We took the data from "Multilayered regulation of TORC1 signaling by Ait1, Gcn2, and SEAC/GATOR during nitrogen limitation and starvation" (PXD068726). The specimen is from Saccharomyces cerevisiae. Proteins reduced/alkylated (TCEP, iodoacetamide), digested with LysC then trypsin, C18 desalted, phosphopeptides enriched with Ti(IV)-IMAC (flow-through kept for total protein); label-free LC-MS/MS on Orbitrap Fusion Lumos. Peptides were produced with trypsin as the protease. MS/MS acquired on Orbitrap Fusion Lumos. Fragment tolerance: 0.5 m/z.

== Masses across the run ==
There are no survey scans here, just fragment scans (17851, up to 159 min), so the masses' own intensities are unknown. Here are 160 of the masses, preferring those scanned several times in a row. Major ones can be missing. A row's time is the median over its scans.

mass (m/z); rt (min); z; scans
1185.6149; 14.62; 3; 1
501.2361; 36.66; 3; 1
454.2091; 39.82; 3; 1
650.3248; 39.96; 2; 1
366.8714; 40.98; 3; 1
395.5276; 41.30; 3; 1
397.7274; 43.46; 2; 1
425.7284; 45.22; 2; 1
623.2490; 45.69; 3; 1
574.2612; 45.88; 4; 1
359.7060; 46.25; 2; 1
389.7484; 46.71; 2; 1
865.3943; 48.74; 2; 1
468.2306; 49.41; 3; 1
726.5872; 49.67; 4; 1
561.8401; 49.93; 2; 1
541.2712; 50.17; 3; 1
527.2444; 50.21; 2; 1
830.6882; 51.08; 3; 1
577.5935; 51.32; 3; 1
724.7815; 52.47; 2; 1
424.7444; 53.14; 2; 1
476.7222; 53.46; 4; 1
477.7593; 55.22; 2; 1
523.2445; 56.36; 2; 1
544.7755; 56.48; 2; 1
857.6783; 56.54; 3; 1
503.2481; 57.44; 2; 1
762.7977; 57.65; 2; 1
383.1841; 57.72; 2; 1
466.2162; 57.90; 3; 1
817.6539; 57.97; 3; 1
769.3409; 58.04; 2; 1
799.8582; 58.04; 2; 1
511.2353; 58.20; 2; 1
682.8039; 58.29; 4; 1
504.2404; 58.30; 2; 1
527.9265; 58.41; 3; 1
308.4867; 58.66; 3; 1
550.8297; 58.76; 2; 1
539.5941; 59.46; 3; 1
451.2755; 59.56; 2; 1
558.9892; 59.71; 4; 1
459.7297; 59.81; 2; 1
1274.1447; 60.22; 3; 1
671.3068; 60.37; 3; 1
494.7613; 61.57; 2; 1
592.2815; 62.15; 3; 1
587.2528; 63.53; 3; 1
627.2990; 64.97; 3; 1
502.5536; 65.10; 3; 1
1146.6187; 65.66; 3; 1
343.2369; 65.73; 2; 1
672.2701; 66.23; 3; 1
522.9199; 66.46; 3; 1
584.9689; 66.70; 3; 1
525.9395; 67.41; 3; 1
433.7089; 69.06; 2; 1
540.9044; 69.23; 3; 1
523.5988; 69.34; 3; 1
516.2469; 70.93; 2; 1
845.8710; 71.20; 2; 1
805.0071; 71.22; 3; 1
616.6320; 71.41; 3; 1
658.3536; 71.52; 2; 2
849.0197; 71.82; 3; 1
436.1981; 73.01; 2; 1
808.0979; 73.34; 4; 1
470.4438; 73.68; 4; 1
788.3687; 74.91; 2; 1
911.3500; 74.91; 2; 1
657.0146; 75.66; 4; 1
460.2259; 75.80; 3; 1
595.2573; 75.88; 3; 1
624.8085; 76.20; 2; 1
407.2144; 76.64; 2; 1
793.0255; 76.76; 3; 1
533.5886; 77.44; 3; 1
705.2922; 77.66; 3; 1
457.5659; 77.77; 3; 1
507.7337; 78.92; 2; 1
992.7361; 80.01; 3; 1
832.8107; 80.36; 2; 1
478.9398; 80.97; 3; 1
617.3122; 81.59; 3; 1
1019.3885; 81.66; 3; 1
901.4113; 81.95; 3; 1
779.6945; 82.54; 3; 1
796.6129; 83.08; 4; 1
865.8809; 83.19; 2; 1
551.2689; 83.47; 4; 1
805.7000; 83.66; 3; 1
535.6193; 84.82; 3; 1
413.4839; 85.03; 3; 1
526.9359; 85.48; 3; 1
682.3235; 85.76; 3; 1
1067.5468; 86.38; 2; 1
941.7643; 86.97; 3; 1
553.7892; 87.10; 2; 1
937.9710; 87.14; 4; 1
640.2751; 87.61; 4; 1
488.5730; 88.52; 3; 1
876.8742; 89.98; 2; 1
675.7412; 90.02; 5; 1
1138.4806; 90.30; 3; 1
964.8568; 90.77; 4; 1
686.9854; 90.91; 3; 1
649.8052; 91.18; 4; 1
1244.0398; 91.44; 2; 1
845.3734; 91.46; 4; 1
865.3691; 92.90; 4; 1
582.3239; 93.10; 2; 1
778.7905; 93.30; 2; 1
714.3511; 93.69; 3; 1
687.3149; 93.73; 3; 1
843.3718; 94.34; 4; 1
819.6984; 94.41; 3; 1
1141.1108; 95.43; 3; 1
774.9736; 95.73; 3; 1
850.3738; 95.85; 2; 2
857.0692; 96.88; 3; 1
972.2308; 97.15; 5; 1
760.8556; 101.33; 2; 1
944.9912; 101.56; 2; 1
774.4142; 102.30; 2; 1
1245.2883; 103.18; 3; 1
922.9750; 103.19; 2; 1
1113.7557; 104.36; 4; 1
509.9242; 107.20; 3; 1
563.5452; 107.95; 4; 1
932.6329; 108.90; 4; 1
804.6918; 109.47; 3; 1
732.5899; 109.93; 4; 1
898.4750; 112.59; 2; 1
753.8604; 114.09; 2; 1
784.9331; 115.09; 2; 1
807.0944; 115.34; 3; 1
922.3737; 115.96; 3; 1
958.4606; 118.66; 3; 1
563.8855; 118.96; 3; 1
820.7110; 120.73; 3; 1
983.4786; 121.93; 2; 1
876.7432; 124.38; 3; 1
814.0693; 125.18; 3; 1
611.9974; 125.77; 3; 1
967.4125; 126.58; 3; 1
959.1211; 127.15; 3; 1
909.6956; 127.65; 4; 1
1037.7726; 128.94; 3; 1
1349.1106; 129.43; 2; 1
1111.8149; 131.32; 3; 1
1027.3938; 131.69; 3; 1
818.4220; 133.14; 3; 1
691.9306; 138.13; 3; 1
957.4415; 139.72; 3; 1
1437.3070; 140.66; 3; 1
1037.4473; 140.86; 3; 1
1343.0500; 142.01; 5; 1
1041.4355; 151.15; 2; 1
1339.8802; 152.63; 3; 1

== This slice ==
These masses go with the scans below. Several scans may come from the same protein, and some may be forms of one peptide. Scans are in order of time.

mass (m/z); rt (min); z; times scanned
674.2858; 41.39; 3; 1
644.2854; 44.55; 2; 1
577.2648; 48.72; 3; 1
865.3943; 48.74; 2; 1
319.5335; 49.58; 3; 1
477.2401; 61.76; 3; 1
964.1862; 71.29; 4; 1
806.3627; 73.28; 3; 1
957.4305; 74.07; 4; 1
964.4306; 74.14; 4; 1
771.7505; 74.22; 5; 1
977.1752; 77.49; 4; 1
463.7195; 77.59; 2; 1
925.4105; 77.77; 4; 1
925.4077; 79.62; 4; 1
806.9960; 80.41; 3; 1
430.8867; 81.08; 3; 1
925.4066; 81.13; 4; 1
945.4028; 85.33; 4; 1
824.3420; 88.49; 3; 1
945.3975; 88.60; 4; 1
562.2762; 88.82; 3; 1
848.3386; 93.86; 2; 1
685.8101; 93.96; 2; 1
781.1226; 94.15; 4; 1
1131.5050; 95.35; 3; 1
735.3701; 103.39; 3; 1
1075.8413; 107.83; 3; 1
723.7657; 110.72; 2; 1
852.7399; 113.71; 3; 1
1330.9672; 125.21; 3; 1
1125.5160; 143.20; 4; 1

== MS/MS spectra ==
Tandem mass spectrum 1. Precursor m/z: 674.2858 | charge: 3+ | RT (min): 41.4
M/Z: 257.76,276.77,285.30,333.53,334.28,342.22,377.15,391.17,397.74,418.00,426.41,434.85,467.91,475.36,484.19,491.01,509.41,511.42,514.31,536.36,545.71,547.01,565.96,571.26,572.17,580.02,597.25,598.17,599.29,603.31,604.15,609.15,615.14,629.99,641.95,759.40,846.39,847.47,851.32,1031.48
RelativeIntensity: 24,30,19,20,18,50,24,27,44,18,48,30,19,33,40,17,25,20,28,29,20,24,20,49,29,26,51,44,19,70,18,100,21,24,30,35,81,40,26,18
Labelled peaks:
- y3, 377.15
- y4, 514.31
- y4²⁺, 257.76
- y5, 571.26
- y7, 759.40
- y8, 846.39
- y10, 1031.48
- y12-H3PO4²⁺, 615.14
- b5-H3PO4, 484.19
- b6-H3PO4, 597.25
- b9-H3PO4²⁺, 475.36
- precursor-H3PO4³⁺, 641.95
- y8+i, 847.47
Plausible peptides:
1. RSGS[Phospho]NIS[Phospho]QGQSSTGHTTR 0.50
2. RS[Phospho]GSNIS[Phospho]QGQSSTGHTTR 0.45

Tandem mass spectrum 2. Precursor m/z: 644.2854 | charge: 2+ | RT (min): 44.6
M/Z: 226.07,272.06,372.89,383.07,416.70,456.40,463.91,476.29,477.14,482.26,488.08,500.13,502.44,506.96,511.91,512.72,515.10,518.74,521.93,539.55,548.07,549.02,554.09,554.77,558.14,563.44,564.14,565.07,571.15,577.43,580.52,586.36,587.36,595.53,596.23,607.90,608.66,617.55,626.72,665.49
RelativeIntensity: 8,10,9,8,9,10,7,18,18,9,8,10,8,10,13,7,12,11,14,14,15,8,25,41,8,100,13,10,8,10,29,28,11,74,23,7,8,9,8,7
Labelled peaks: no ion series assigned
Plausible peptides: unassigned

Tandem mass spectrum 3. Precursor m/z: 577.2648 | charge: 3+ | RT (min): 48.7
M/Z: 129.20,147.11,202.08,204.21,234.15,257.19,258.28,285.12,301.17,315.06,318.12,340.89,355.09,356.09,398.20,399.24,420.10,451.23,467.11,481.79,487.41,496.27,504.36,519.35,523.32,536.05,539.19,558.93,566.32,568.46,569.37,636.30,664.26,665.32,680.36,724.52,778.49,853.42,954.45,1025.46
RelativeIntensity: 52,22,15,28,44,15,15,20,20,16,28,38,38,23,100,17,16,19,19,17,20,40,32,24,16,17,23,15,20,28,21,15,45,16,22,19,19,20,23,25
Labelled peaks:
- y1, 147.11
- b3, 315.06
- b4, 496.27
- y2-H2O, 257.19
- y2-NH3, 258.28
- y4-NH3, 519.35
- b4-H3PO4, 398.20
- b6-H3PO4, 566.32
- b7-H3PO4, 680.36
- b7-H3PO4²⁺, 340.89
- b11-H3PO4, 1025.46
- a6, 636.30
- a1 or y1-H2O, 129.20
- y6 or b6, 664.26
- y7 or b7, 778.49
- b4-H3PO4+i, 399.24
Plausible peptides:
1. RSAT[Phospho]PANSSNGANFQK 0.85
2. RS[Phospho]ATPANSSNGANFQK 0.10

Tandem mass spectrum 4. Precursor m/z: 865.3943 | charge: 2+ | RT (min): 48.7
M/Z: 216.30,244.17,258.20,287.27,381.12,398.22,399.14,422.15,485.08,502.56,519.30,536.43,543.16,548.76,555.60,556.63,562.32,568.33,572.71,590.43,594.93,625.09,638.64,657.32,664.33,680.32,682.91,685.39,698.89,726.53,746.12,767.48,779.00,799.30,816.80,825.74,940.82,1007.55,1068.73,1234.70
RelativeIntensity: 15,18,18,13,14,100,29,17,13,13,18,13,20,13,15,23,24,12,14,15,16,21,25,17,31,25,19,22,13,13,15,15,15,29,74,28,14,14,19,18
Labelled peaks:
- y3, 422.15
- y4, 536.43
- y12, 1234.70
- b2, 244.17
- b11²⁺, 562.32
- y2-NH3, 258.20
- y4-NH3, 519.30
- b4-H3PO4, 398.22
- b7-H3PO4, 680.32
- b8-H3PO4, 767.48
- b12-H3PO4²⁺, 548.76
- a2, 216.30
- a3, 287.27
- y6 or b6, 664.33
- precursor-H3PO4²⁺, 816.80
- b4-H3PO4+i, 399.14
Plausible peptides:
1. RSAT[Phospho]PANSSNGANFQK 0.85
2. RS[Phospho]ATPANSSNGANFQK 0.10

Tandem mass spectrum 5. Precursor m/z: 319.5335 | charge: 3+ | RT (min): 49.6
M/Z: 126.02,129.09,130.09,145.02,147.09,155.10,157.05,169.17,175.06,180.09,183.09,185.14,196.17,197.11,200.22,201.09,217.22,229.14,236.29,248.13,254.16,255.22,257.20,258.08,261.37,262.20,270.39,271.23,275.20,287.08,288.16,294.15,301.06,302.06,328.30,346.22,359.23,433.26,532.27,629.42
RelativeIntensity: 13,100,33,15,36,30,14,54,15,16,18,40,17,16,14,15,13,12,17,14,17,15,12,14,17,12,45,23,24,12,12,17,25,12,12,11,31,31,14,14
Labelled peaks:
- y1, 147.09
- y2, 275.20
- y3, 346.22
- y4, 433.26
- y4²⁺, 217.22
- y5, 532.27
- y6, 629.42
- y1-H2O, 129.09
- y2-H2O, 257.20
- a2, 185.14
- b3 or y3-H2O, 328.30
Plausible peptides:
1. VLDPVSAKK 0.99

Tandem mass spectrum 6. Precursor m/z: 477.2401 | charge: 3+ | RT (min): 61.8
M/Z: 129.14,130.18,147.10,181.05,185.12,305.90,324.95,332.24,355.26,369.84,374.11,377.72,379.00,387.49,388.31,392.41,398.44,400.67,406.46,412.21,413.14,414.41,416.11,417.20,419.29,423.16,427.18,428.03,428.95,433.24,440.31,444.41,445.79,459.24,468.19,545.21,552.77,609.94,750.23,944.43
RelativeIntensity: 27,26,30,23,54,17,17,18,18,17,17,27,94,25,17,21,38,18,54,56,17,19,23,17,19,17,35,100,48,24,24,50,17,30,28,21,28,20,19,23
Labelled peaks:
- y1, 147.10
- y4, 374.11
- y7, 750.23
- y9, 944.43
- y10²⁺, 552.77
- y1-H2O, 129.14
- b4-H2O, 468.19
- a2, 185.12
- y8²⁺ or y12³⁺, 444.41
Plausible peptides:
1. VIIC[Carbamidomethyl]GHTDC[Carbamidomethyl]GGIK 0.98

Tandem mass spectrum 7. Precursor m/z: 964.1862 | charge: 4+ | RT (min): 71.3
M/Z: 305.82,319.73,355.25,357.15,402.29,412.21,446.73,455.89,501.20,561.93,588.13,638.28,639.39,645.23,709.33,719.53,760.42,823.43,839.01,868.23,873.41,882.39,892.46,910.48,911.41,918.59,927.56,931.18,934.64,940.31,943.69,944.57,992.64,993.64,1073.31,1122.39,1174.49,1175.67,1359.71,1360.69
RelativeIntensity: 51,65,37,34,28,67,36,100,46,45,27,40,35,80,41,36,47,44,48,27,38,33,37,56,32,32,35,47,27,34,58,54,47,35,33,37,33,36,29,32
Labelled peaks:
- y3, 402.29
- y5, 645.23
- y6, 760.42
- y7, 873.41
- y10, 1175.67
- y10²⁺, 588.13
- y17²⁺, 992.64
- b3, 357.15
- b5, 501.20
- b6, 638.28
- b6²⁺, 319.73
- b7, 709.33
- b7²⁺, 355.25
- b8, 823.43
- b8²⁺, 412.21
- b9, 910.48
- b9²⁺, 455.89
- b11²⁺, 561.93
- y12-H2O, 1359.71
- b11 or y20²⁺, 1122.39
- b9+i, 911.41
Plausible peptides:
1. RAEGSHANSPDSSNSNGTTPIS[Phospho]TKDSSSQLDNELNR 0.35
2. RAEGSHANSPDSSNSNGTT[Phospho]PISTKDSSSQLDNELNR 0.15
3. RAEGSHANSPDSSNSNGTTPIST[Phospho]KDSSSQLDNELNR 0.15
4. RAEGSHANSPDSSNSNGTTPISTKDS[Phospho]SSQLDNELNR 0.10

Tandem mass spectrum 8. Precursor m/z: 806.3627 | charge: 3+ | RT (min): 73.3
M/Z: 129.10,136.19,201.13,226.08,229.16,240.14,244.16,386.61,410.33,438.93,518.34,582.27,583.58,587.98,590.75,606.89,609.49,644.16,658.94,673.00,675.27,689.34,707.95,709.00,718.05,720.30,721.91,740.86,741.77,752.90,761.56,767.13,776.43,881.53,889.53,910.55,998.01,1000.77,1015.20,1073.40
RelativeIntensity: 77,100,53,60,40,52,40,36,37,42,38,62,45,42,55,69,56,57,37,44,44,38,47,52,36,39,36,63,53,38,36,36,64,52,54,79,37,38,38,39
Labelled peaks: no ion series assigned
Plausible peptides: unknown

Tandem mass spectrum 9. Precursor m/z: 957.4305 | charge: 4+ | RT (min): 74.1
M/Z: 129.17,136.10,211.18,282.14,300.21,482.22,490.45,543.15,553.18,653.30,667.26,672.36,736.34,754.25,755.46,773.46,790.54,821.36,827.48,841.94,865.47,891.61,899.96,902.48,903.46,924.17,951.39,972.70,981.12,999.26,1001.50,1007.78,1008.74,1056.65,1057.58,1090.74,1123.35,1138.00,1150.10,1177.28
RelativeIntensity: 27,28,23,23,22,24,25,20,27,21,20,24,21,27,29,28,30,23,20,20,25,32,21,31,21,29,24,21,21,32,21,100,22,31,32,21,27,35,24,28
Labelled peaks:
- y6, 773.46
- y8, 1001.50
- y16²⁺, 951.39
- y18²⁺, 1056.65
- b5, 482.22
- b6, 553.18
- b7, 667.26
- b8, 754.25
- b22²⁺, 1057.58
- y1-H2O, 129.17
- y6-H2O, 755.46
- y16-H3PO4²⁺, 902.48
- b12-NH3, 1123.35
- y18-H3PO4²⁺ or y17²⁺, 1007.78
Plausible peptides:
1. AEGSHANSPDSSNSN[Deamidated]GTTPISTKDSSS[Phospho]QLDNELNRK 0.70
2. AEGSHANSPDSSN[Deamidated]SNGTTPISTKDSSS[Phospho]QLDNELNRK 0.15

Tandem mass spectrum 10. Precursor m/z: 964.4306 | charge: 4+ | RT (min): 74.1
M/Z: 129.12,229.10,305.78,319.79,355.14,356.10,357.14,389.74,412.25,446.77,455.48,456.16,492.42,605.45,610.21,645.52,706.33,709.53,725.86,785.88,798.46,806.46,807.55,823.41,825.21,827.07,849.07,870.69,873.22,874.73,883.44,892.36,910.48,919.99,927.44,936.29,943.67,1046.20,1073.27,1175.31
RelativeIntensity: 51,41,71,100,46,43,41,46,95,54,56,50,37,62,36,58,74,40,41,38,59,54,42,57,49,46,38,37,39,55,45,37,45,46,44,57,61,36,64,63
Labelled peaks:
- y5, 645.52
- b6²⁺, 319.79
- b7, 709.53
- b7²⁺, 355.14
- b8, 823.41
- b8²⁺, 412.25
- b9, 910.48
- b12²⁺, 605.45
- b19²⁺, 936.29
- a1, 129.12
- y30³⁺ or y20-H3PO4²⁺, 1073.27
Plausible peptides:
1. RAEGSHANSPDSSNSN[Deamidated]GTTPISTKDS[Phospho]SSQLDNELNR 0.55
2. RAEGSHANSPDSSN[Deamidated]SNGTTPISTKDS[Phospho]SSQLDNELNR 0.35

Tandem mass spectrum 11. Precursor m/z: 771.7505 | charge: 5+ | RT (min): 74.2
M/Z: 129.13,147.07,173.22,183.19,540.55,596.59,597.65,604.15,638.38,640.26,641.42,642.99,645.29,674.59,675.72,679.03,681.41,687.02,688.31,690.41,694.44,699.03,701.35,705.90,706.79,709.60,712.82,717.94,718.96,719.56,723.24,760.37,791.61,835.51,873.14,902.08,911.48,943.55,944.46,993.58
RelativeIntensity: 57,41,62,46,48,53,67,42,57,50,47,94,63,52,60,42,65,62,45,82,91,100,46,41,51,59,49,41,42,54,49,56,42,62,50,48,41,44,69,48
Labelled peaks:
- y5, 645.29
- y6, 760.37
- b6, 638.38
- a1, 129.13
Plausible peptides:
1. RAEGSHANS[Phospho]PDSSNSNGTTPISTKDSSSQLDNELNR via the M+1 peak 0.15
2. RAEGSHANSPDSSNSNGTT[Phospho]PISTKDSSSQLDNELNR via the M+1 peak 0.10
3. RAEGSHANSPDSSNSNGTTPISTKDSS[Phospho]SQLDNELNR via the M+1 peak 0.05
4. RAEGSHANSPDSSNSNGTTPIS[Phospho]TKDSSSQLDNELNR via the M+1 peak 0.05

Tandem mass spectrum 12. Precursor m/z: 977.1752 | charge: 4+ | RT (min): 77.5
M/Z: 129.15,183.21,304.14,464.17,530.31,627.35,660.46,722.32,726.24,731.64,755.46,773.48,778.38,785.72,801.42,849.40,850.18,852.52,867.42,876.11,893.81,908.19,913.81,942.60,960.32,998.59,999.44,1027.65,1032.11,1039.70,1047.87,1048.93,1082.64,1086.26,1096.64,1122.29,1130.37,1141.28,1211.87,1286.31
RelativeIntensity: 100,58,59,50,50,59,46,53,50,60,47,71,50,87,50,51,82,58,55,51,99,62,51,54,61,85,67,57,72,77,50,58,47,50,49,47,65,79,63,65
Labelled peaks: no ion series assigned
Plausible peptides: unassigned

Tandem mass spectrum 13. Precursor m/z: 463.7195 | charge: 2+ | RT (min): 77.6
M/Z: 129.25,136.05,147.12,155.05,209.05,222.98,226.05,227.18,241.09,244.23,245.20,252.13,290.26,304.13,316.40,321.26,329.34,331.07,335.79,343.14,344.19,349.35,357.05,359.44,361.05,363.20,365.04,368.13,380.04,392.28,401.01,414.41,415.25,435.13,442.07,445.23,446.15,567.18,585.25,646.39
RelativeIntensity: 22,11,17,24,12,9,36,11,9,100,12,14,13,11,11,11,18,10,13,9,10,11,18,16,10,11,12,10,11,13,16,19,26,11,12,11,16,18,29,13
Labelled peaks:
- y1, 147.12
- y2, 244.23
- y3, 359.44
- y6, 646.39
- b3, 368.13
- y2-H2O, 226.05
- b6-H3PO4, 585.25
Plausible peptides:
1. S[Phospho]ISSLDPK 0.95

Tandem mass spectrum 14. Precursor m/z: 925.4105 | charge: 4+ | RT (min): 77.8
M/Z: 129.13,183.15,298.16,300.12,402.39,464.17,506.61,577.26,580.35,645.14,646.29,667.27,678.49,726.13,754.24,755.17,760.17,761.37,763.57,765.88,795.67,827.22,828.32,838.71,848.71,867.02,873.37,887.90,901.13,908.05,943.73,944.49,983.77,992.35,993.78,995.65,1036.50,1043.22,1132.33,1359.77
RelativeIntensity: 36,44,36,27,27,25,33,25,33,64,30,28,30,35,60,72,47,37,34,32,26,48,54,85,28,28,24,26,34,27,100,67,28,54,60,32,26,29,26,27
Labelled peaks:
- y3, 402.39
- y5, 645.14
- y6, 760.17
- y7, 873.37
- y17²⁺, 992.35
- b7, 667.27
- b8, 754.24
- b5-H2O, 464.17
- b18-H2O²⁺, 848.71
- b27-H3PO4³⁺, 867.02
- y17-NH3²⁺ or y17-H2O²⁺, 983.77
- y18²⁺ or y29-H2O³⁺, 1043.22
- precursor-H3PO4⁴⁺, 901.13
- y5+i, 646.29
Plausible peptides:
1. AEGSHANSPDSSNSNGTTPISTKDSSS[Phospho]QLDNELNR via the M+1 peak 0.25
2. AEGSHANSPDSSNSNGTTPISTKDS[Phospho]SSQLDNELNR via the M+1 peak 0.25
3. AEGSHANSPDSSNSNGTTPISTKDSS[Phospho]SQLDNELNR via the M+1 peak 0.25
4. AEGSHANSPDSSNSNGTTPIS[Phospho]TKDSSSQLDNELNR via the M+1 peak 0.10

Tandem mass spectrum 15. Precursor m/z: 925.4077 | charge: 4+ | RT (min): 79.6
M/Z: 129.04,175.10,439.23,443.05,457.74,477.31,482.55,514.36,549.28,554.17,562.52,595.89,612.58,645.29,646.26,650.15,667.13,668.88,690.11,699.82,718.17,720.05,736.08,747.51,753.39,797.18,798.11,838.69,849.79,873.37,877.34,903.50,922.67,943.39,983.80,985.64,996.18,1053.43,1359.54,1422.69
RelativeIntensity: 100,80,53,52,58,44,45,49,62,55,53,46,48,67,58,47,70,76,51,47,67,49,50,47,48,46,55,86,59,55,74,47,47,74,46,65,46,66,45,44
Labelled peaks:
- y1, 175.10
- y5, 645.29
- y7, 873.37
- y13²⁺, 753.39
- b7, 667.13
- b11, 1053.43
- b16²⁺, 797.18
- b18-H3PO4²⁺, 849.79
Plausible peptides:
1. AEGSHANSPDSSNS[Phospho]N[Deamidated]GTTPISTKDSSSQLDNELNR 0.10
2. AEGSHANS[Phospho]PDSSNSNGTTPISTKDSSSQLDNELNR via the M+1 peak 0.10
3. AEGSHANSPDSSNSNGTTPISTKDS[Phospho]SSQLDNELNR via the M+1 peak 0.05
4. AEGSHANSPDSSNSNGTTPISTKDSS[Phospho]SQLDNELNR via the M+1 peak 0.05

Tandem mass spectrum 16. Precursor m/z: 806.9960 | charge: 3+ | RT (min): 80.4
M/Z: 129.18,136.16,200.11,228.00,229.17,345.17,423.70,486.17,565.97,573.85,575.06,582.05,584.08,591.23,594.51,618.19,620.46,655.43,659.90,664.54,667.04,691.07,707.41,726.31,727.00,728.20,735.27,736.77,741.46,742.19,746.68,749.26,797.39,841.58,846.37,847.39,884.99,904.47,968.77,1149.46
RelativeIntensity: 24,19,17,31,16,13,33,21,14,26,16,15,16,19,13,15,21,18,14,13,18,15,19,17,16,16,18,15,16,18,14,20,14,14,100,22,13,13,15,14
Labelled peaks: no ion series assigned
Plausible peptides: no peptide assigned

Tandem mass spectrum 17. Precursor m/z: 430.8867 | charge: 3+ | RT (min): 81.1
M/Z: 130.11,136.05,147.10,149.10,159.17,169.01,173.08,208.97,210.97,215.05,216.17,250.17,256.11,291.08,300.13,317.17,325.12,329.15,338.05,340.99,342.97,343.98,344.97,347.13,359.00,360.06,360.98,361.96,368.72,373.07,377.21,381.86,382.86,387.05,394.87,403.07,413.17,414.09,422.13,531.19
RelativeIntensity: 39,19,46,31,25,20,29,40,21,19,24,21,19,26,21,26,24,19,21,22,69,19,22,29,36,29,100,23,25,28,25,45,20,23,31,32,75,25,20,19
Labelled peaks:
- y1, 147.10
- y3, 317.17
- y5, 531.19
- y7²⁺, 413.17
- b2, 216.17
- Imm-Y, 136.05
Plausible peptides:
1. KSSYIT[Phospho]VDGIK 0.40
2. KSS[Phospho]YITVDGIK 0.25
3. KS[Phospho]SYITVDGIK 0.20
4. KSSY[Phospho]ITVDGIK 0.10

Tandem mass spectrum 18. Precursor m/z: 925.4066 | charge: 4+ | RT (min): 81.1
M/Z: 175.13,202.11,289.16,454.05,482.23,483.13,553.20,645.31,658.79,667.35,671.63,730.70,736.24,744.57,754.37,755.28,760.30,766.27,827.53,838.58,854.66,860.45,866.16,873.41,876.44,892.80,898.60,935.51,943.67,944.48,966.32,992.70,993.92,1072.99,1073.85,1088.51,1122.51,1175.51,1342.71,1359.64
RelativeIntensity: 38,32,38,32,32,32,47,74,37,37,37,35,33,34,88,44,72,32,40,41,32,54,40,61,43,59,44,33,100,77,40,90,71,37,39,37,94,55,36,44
Labelled peaks:
- y1, 175.13
- y2, 289.16
- y5, 645.31
- y6, 760.30
- y7, 873.41
- y9, 1088.51
- y10, 1175.51
- y17²⁺, 992.70
- y20²⁺, 1122.51
- b5, 482.23
- b6, 553.20
- b7, 667.35
- b8, 754.37
- b10, 966.32
- b8-H2O, 736.24
- b8+i, 755.28
Plausible peptides:
1. AEGSHANSPDSSNSN[Deamidated]GTTPIS[Phospho]TKDSSSQLDNELNR 0.60
2. AEGSHANSPDSSN[Deamidated]SNGTTPIS[Phospho]TKDSSSQLDNELNR 0.15
3. AEGSHANSPDSSNSNGTTPISTKDS[Phospho]SSQLDNELNR via the M+1 peak 0.10

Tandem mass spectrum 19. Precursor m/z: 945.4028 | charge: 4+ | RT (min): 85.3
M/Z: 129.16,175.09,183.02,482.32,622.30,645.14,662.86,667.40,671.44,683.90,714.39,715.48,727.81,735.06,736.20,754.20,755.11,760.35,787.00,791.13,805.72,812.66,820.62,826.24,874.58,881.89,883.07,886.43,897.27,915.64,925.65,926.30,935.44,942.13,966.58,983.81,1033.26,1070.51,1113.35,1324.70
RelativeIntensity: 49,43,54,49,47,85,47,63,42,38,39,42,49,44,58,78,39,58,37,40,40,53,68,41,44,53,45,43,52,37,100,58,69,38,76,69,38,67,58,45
Labelled peaks:
- y1, 175.09
- y5, 645.14
- y6, 760.35
- b5, 482.32
- b7, 667.40
- b8, 754.20
- b10, 966.58
- b14²⁺, 671.44
- y9-H3PO4, 1070.51
- b8+i, 755.11
Plausible peptides:
1. AEGSHANSPDSSNSNGTTPISTKDSS[Phospho]S[Phospho]QLDNELNR via the M+1 peak 0.15
2. AEGSHANSPDSSNSNGTT[Phospho]PISTKDSSS[Phospho]QLDNELNR via the M+1 peak 0.10
3. AEGSHANSPDSSNSNGTTPISTKDS[Phospho]SS[Phospho]QLDNELNR via the M+1 peak 0.05

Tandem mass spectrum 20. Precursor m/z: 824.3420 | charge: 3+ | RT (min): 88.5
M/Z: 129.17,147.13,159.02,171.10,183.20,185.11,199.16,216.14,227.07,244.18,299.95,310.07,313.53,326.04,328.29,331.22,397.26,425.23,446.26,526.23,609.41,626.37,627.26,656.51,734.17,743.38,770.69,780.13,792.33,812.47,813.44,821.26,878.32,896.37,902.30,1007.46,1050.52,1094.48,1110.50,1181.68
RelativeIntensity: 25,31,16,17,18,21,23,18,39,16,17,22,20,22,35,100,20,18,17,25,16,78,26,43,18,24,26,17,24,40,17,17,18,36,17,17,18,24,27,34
Labelled peaks:
- y1, 147.13
- y3, 331.22
- y4, 446.26
- y6, 656.51
- y7, 743.38
- y14²⁺, 780.13
- y1-H2O, 129.17
- y2-H2O, 216.14
- b2-H3PO4, 171.10
- b20-H2O²⁺, 1110.50
Plausible peptides:
1. TS[Phospho]TPETSEPESEEDESPIDPSK 0.30
2. TST[Phospho]PETSEPESEEDESPIDPSK 0.20
3. T[Phospho]STPETSEPESEEDESPIDPSK 0.15
4. TSTPETSEPES[Phospho]EEDESPIDPSK 0.10

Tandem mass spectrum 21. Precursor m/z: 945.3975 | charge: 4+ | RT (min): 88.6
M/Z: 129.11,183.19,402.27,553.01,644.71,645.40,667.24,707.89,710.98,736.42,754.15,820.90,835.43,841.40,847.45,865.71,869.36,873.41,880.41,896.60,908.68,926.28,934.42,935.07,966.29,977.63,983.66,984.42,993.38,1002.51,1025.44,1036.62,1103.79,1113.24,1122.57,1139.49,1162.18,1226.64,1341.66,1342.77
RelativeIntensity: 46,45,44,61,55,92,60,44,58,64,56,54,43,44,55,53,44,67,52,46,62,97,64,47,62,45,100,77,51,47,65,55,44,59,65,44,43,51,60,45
Labelled peaks:
- y3, 402.27
- y5, 645.40
- y7, 873.41
- y20²⁺, 1162.18
- y23³⁺, 880.41
- b6, 553.01
- b7, 667.24
- b8, 754.15
- b10, 966.29
- b14, 1341.66
- b14+i, 1342.77
Plausible peptides:
1. AEGSHANSPDSSNSN[Deamidated]GT[Phospho]TPISTKDSSS[Phospho]QLDNELNR 0.40
2. AEGSHANSPDSSNSNGT[Phospho]TPISTKDSSS[Phospho]Q[Deamidated]LDNELNR 0.10
3. AEGSHANSPDSSN[Deamidated]SNGT[Phospho]TPISTKDSSS[Phospho]QLDNELNR 0.05

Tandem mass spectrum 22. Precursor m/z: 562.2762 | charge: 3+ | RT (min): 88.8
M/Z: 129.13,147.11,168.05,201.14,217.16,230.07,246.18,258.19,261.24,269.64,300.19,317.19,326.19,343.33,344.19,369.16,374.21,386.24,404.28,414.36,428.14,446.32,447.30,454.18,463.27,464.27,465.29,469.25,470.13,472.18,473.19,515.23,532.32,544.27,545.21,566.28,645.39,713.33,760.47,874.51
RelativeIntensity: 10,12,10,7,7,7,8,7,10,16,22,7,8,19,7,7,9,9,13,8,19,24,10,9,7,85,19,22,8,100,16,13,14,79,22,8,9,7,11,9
Labelled peaks:
- y1, 147.11
- y2, 246.18
- y3, 317.19
- y4, 404.28
- y5, 532.32
- y6, 645.39
- y7, 760.47
- y8, 874.51
- b2, 258.19
- b3, 386.24
- b7²⁺, 463.27
- y1-H2O, 129.13
- y3-NH3, 300.19
- y5-NH3, 515.23
- b3-NH3, 369.16
- b4-H3PO4, 469.25
- b5-H3PO4, 566.28
- b6-H3PO4, 713.33
- b7-H3PO4²⁺, 414.36
- b7-H2O²⁺, 454.18
- b8-H3PO4²⁺, 472.18
- b4-H3PO4+i, 470.13
Plausible peptides:
1. KEQT[Phospho]PFNDIQSAVK 0.99

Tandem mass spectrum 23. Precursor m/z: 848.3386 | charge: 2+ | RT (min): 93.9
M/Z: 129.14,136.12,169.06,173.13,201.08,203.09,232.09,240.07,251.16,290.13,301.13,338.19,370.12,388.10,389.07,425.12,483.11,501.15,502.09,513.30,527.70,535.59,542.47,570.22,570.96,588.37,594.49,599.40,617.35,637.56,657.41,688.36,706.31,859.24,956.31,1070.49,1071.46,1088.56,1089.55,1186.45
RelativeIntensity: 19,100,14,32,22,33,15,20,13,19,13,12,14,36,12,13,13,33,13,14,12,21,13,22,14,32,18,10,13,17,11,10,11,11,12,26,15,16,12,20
Labelled peaks:
- y2, 203.09
- y3, 290.13
- b2, 251.16
- b3, 388.10
- b4, 501.15
- b5, 588.37
- b10, 1186.45
- b3-H2O, 370.12
- b4-H2O, 483.11
- b5-H2O, 570.22
- b6-H2O, 657.41
- b8-H3PO4, 859.24
- b10-H3PO4, 1088.56
- b3+i, 389.07
- b4+i, 502.09
- b10-H3PO4+i, 1089.55
Plausible peptides:
1. YSHLSSS[Phospho]DDNYGSLA 0.60
2. YSHLSS[Phospho]SDDNYGSLA 0.20
3. YSHLSSSDDNY[Phospho]GSLA 0.05
4. YSHLS[Phospho]SSDDNYGSLA 0.05

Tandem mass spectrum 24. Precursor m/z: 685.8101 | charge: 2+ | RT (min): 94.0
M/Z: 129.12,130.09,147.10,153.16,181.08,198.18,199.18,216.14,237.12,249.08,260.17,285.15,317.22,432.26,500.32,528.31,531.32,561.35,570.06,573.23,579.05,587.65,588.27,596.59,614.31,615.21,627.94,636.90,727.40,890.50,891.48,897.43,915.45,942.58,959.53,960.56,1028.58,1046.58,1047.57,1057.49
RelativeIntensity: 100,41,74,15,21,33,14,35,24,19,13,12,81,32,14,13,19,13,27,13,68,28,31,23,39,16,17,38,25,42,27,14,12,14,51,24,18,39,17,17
Labelled peaks:
- y1, 147.10
- y2, 260.17
- y3, 317.22
- y4, 432.26
- y5, 531.32
- b2, 216.14
- y1-H2O, 129.12
- y6-H3PO4, 614.31
- y7-H3PO4, 727.40
- y8-H3PO4, 890.50
- y9-H3PO4, 1057.49
- b2-H2O, 198.18
- b3-H3PO4, 285.15
- b5-H3PO4, 561.35
- precursor-H3PO4²⁺, 636.90
- y6-H3PO4+i, 615.21
- y8-H3PO4+i, 891.48
Plausible peptides:
1. KSS[Phospho]YIT[Phospho]VDGIK 0.95

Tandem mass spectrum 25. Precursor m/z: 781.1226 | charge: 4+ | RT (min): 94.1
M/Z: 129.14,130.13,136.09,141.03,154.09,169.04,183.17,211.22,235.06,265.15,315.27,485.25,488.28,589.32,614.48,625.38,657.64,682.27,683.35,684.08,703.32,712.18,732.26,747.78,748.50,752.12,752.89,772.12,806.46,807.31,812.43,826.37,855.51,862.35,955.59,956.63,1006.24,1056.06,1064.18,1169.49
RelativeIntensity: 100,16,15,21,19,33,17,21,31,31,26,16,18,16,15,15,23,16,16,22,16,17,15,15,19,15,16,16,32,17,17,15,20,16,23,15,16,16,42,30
Labelled peaks:
- y4, 488.28
- y5, 625.38
- y6, 712.18
- y7, 826.37
- y8, 955.59
- b3²⁺, 211.22
- b5, 589.32
- y13-H3PO4²⁺, 703.32
- y15-H3PO4²⁺, 855.51
- y18-H3PO4²⁺, 1006.24
- y21-H3PO4²⁺, 1169.49
- a2, 265.15
- Imm-Y, 136.09
- y8+i, 956.63
Plausible peptides:
1. EYKPAPLTLAETHS[Phospho]PNAS[Phospho]VENSHTIVR 0.70
2. EYKPAPLT[Phospho]LAETHSPNAS[Phospho]VENSHTIVR 0.05
3. EYKPAPLTLAET[Phospho]HSPNAS[Phospho]VENSHTIVR 0.05

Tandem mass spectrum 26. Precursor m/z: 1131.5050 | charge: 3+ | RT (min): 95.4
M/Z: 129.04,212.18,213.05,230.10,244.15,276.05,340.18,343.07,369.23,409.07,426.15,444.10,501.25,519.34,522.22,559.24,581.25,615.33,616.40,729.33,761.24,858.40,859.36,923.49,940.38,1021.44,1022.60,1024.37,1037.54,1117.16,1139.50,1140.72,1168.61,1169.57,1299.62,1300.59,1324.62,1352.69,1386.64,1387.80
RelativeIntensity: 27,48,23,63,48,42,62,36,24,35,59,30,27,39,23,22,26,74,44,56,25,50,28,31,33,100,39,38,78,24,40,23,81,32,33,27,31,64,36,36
Labelled peaks:
- y2, 276.05
- y5, 615.33
- y6, 729.33
- y7, 858.40
- y8, 1021.44
- y9, 1168.61
- y10, 1299.62
- y11, 1386.64
- b5, 444.10
- b6, 559.24
- b9, 923.49
- b10, 1024.37
- b11, 1139.50
- b14, 1352.69
- y4-NH3, 501.25
- b4-NH3, 340.18
- b5-H2O, 426.15
- y7+i, 859.36
- y8+i, 1022.60
- y9+i, 1169.57
- y10+i, 1300.59
- y11+i, 1387.80
Plausible peptides:
1. KGGNSDSNYTN[Deamidated]GGVPNQNNSSMFYENPEITR 0.75
2. KGGNSDSN[Deamidated]YTNGGVPNQNNSSMFYENPEITR 0.05

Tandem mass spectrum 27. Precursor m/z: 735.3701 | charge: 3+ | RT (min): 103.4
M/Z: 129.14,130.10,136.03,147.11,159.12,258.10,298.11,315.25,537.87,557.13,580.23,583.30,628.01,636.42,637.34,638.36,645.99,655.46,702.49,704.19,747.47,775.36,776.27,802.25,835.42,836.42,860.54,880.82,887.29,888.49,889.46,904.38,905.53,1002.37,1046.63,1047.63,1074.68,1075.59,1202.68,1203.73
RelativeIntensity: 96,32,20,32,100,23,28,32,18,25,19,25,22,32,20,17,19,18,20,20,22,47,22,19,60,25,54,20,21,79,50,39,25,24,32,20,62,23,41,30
Labelled peaks:
- y1, 147.11
- y6, 637.34
- y8, 835.42
- y9, 1002.37
- y15²⁺, 880.82
- b7, 775.36
- b8, 888.49
- b9, 1074.68
- b9²⁺, 537.87
- b10, 1202.68
- y1-H2O, 129.14
- b11-H3PO4²⁺, 636.42
- a7, 747.47
- y2-NH3 or a2, 258.10
- y16-H3PO4²⁺ or a8, 860.54
- Imm-W, 159.12
- b7+i, 776.27
- y8+i, 836.42
- b8+i, 889.46
- b9+i, 1075.59
- b10+i, 1203.73
Plausible peptides:
1. ERTGIFALWKS[Phospho]PTSSSTQK 0.95

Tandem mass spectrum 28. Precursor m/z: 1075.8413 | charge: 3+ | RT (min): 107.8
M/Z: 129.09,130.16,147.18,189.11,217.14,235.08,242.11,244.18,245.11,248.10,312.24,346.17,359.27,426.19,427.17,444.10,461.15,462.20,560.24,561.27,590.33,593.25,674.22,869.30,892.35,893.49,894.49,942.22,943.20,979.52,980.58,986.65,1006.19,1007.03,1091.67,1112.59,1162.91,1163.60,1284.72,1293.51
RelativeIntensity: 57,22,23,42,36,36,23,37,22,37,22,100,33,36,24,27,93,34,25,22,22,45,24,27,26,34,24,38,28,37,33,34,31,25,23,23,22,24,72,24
Labelled peaks:
- y1, 147.18
- y2, 248.10
- y3²⁺, 189.11
- y5, 593.25
- y8, 892.35
- y9, 979.52
- y11, 1293.51
- y15²⁺, 893.49
- y16²⁺, 942.22
- y17²⁺, 1006.19
- y20²⁺, 1162.91
- b3, 444.10
- y1-H2O, 129.09
- b2-H3PO4, 217.14
- b3-H3PO4, 346.17
- b4-H3PO4, 461.15
- b5-H3PO4, 560.24
- b6-H3PO4, 674.22
- b4-H3PO4+i, 462.20
Plausible peptides:
1. S[Phospho]FEDVNETVIKPHVQQWQSGELSEETK via the M+1 peak 0.95

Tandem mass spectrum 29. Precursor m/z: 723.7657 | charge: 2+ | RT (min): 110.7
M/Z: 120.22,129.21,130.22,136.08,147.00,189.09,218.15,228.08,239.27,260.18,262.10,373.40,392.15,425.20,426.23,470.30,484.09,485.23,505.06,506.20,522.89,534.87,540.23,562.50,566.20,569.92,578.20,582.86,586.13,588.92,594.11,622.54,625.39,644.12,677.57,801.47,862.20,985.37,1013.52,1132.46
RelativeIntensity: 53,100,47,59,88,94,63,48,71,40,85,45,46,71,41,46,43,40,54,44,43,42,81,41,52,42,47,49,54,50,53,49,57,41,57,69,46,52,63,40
Labelled peaks:
- y1, 147.00
- y2, 262.10
- y3, 425.20
- y4, 540.23
- y6, 801.47
- y8-H3PO4, 985.37
- y9-H3PO4, 1132.46
- a2, 189.09
- Imm-F, 120.22
- Imm-Y, 136.08
Plausible peptides:
1. DTFS[Phospho]DNFDYDK 0.65
2. DT[Phospho]FSDNFDYDK 0.30

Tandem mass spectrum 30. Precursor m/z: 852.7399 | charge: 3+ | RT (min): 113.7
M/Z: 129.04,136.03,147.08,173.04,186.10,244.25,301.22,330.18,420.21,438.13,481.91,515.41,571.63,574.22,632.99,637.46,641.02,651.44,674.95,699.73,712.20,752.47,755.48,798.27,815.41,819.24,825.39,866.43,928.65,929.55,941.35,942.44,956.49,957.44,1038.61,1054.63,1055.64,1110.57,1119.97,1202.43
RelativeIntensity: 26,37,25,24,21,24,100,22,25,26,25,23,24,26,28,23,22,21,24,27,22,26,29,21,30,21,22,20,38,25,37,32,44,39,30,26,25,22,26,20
Labelled peaks:
- y1, 147.08
- y3, 301.22
- y4, 438.13
- y10, 1038.61
- y12²⁺, 674.95
- b2, 244.25
- b3²⁺, 173.04
- b5, 574.22
- b8, 941.35
- b9, 1054.63
- y1-H2O, 129.04
- y2-H2O, 186.10
- y4-H2O, 420.21
- b9-H3PO4, 956.49
- b11-H3PO4, 1110.57
- b12-H3PO4²⁺, 637.46
- b20-NH3²⁺ or b20-H2O²⁺, 1119.97
- Imm-Y, 136.03
Plausible peptides:
1. SRTNDS[Phospho]SLLPGYM[Oxidation]DSATLLHPGK 0.55
2. SRTNDSS[Phospho]LLPGYM[Oxidation]DSATLLHPGK 0.35

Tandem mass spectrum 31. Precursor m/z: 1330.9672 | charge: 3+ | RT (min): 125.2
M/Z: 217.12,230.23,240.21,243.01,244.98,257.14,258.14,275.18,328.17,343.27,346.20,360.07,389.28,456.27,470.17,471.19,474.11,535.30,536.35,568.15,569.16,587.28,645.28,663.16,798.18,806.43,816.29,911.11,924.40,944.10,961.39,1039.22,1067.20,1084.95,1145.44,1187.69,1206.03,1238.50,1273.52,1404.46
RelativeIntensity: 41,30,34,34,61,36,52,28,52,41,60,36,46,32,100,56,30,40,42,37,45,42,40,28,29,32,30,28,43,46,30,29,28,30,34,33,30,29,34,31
Labelled peaks:
- y2, 275.18
- y4, 535.30
- y5, 663.16
- y21²⁺, 1238.50
- b2, 258.14
- b8, 961.39
- b10, 1187.69
- y2-H2O, 257.14
- b4-H2O, 470.17
- a2, 230.23
Plausible peptides:
1. QEDDPFTQLINQSSANTQNQQAHQQESPYQFLQK 0.60

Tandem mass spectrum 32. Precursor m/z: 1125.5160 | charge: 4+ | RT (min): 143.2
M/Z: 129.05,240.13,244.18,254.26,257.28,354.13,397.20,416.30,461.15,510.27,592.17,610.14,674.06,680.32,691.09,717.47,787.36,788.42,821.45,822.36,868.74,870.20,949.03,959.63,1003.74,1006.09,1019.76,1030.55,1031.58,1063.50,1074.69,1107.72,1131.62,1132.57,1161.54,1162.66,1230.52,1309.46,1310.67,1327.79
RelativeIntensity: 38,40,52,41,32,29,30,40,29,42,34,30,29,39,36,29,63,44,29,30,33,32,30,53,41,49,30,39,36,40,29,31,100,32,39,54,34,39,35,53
Labelled peaks: no ion series assigned
Plausible peptides: not identified

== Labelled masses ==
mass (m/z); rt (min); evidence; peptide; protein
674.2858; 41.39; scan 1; RSGS[Phospho]NIS[Phospho]QGQSSTGHTTR (site uncertain); PBP1
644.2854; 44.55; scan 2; unlabelled; -
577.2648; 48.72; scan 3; RSAT[Phospho]PANSSNGANFQK (site uncertain); GCS1
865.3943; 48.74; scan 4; RSAT[Phospho]PANSSNGANFQK (site uncertain); GCS1
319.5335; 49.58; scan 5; VLDPVSAKK; TAL1
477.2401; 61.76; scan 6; VIIC[Carbamidomethyl]GHTDC[Carbamidomethyl]GGIK; NCE103
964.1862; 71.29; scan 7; RAEGSHANSPDSSNSNGTTPIS[Phospho]TKDSSSQLDNELNR (only a guess); GNP1, if the peptide is right
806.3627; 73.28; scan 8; unlabelled; -
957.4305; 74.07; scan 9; AEGSHANSPDSSNSN[Deamidated]GTTPISTKDSSS[Phospho]QLDNELNRK (uncertain); GNP1
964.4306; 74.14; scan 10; RAEGSHANSPDSSNSN[Deamidated]GTTPISTKDS[Phospho]SSQLDNELNR (uncertain); GNP1
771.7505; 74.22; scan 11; RAEGSHANS[Phospho]PDSSNSNGTTPISTKDSSSQLDNELNR via the M+1 peak (only a guess); GNP1, if the peptide is right
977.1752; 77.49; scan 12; unlabelled; -
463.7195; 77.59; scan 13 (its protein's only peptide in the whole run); S[Phospho]ISSLDPK; NIC96 (rests on one peptide)
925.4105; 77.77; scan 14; AEGSHANSPDSSNSNGTTPISTKDSSS[Phospho]QLDNELNR via the M+1 peak (only a guess); GNP1, if the peptide is right
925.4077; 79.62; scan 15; AEGSHANSPDSSNS[Phospho]N[Deamidated]GTTPISTKDSSSQLDNELNR (only a guess); GNP1, if the peptide is right
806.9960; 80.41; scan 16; unlabelled; -
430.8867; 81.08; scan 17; KSSYIT[Phospho]VDGIK (site uncertain); GNP1
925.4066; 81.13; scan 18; AEGSHANSPDSSNSN[Deamidated]GTTPIS[Phospho]TKDSSSQLDNELNR (modification uncertain); GNP1
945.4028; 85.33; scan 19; AEGSHANSPDSSNSNGTTPISTKDSS[Phospho]S[Phospho]QLDNELNR via the M+1 peak (only a guess); GNP1, if the peptide is right
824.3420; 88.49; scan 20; TS[Phospho]TPETSEPESEEDESPIDPSK (only a guess); YGR130C, if the peptide is right
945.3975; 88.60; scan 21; AEGSHANSPDSSNSN[Deamidated]GT[Phospho]TPISTKDSSS[Phospho]QLDNELNR (only a guess); GNP1, if the peptide is right
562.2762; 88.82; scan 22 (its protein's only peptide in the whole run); KEQT[Phospho]PFNDIQSAVK; UPC2 (rests on one peptide)
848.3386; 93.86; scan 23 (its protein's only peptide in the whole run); YSHLSSS[Phospho]DDNYGSLA (site uncertain); SNA2 (rests on one peptide)
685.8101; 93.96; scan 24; KSS[Phospho]YIT[Phospho]VDGIK; GNP1
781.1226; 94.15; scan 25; EYKPAPLTLAETHS[Phospho]PNAS[Phospho]VENSHTIVR (uncertain); SST2, if the peptide is right
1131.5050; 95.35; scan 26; KGGNSDSNYTN[Deamidated]GGVPNQNNSSMFYENPEITR (uncertain); PBP1, if the peptide is right
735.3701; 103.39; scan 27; ERTGIFALWKS[Phospho]PTSSSTQK; YGR130C
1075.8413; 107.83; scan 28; S[Phospho]FEDVNETVIKPHVQQWQSGELSEETK via the M+1 peak; GCS1
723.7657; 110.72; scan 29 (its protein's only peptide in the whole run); DTFS[Phospho]DNFDYDK (site uncertain); YPR003C (rests on one peptide)
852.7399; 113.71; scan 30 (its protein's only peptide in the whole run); SRTNDS[Phospho]SLLPGYM[Oxidation]DSATLLHPGK (site uncertain); IML2 (rests on one peptide)
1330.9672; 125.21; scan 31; QEDDPFTQLINQSSANTQNQQAHQQESPYQFLQK (uncertain); YGR130C, if the peptide is right
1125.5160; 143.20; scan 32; unlabelled; -

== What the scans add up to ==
- Scans 3, 4 and 28: 2 peptides of ADP-ribosylation factor GTPase-activating protein GCS1 (GCS1, P35197). These scans cover residues 167-182 and 260-286 of its 352 residues.
- Scans 9, 10, 17, 18 and 24: 4 peptides of High-affinity glutamine permease (GNP1, P48813). These scans cover residues 86-132 of its 663 residues. Scans 7, 11, 14, 15, 19 and 21 may belong here too.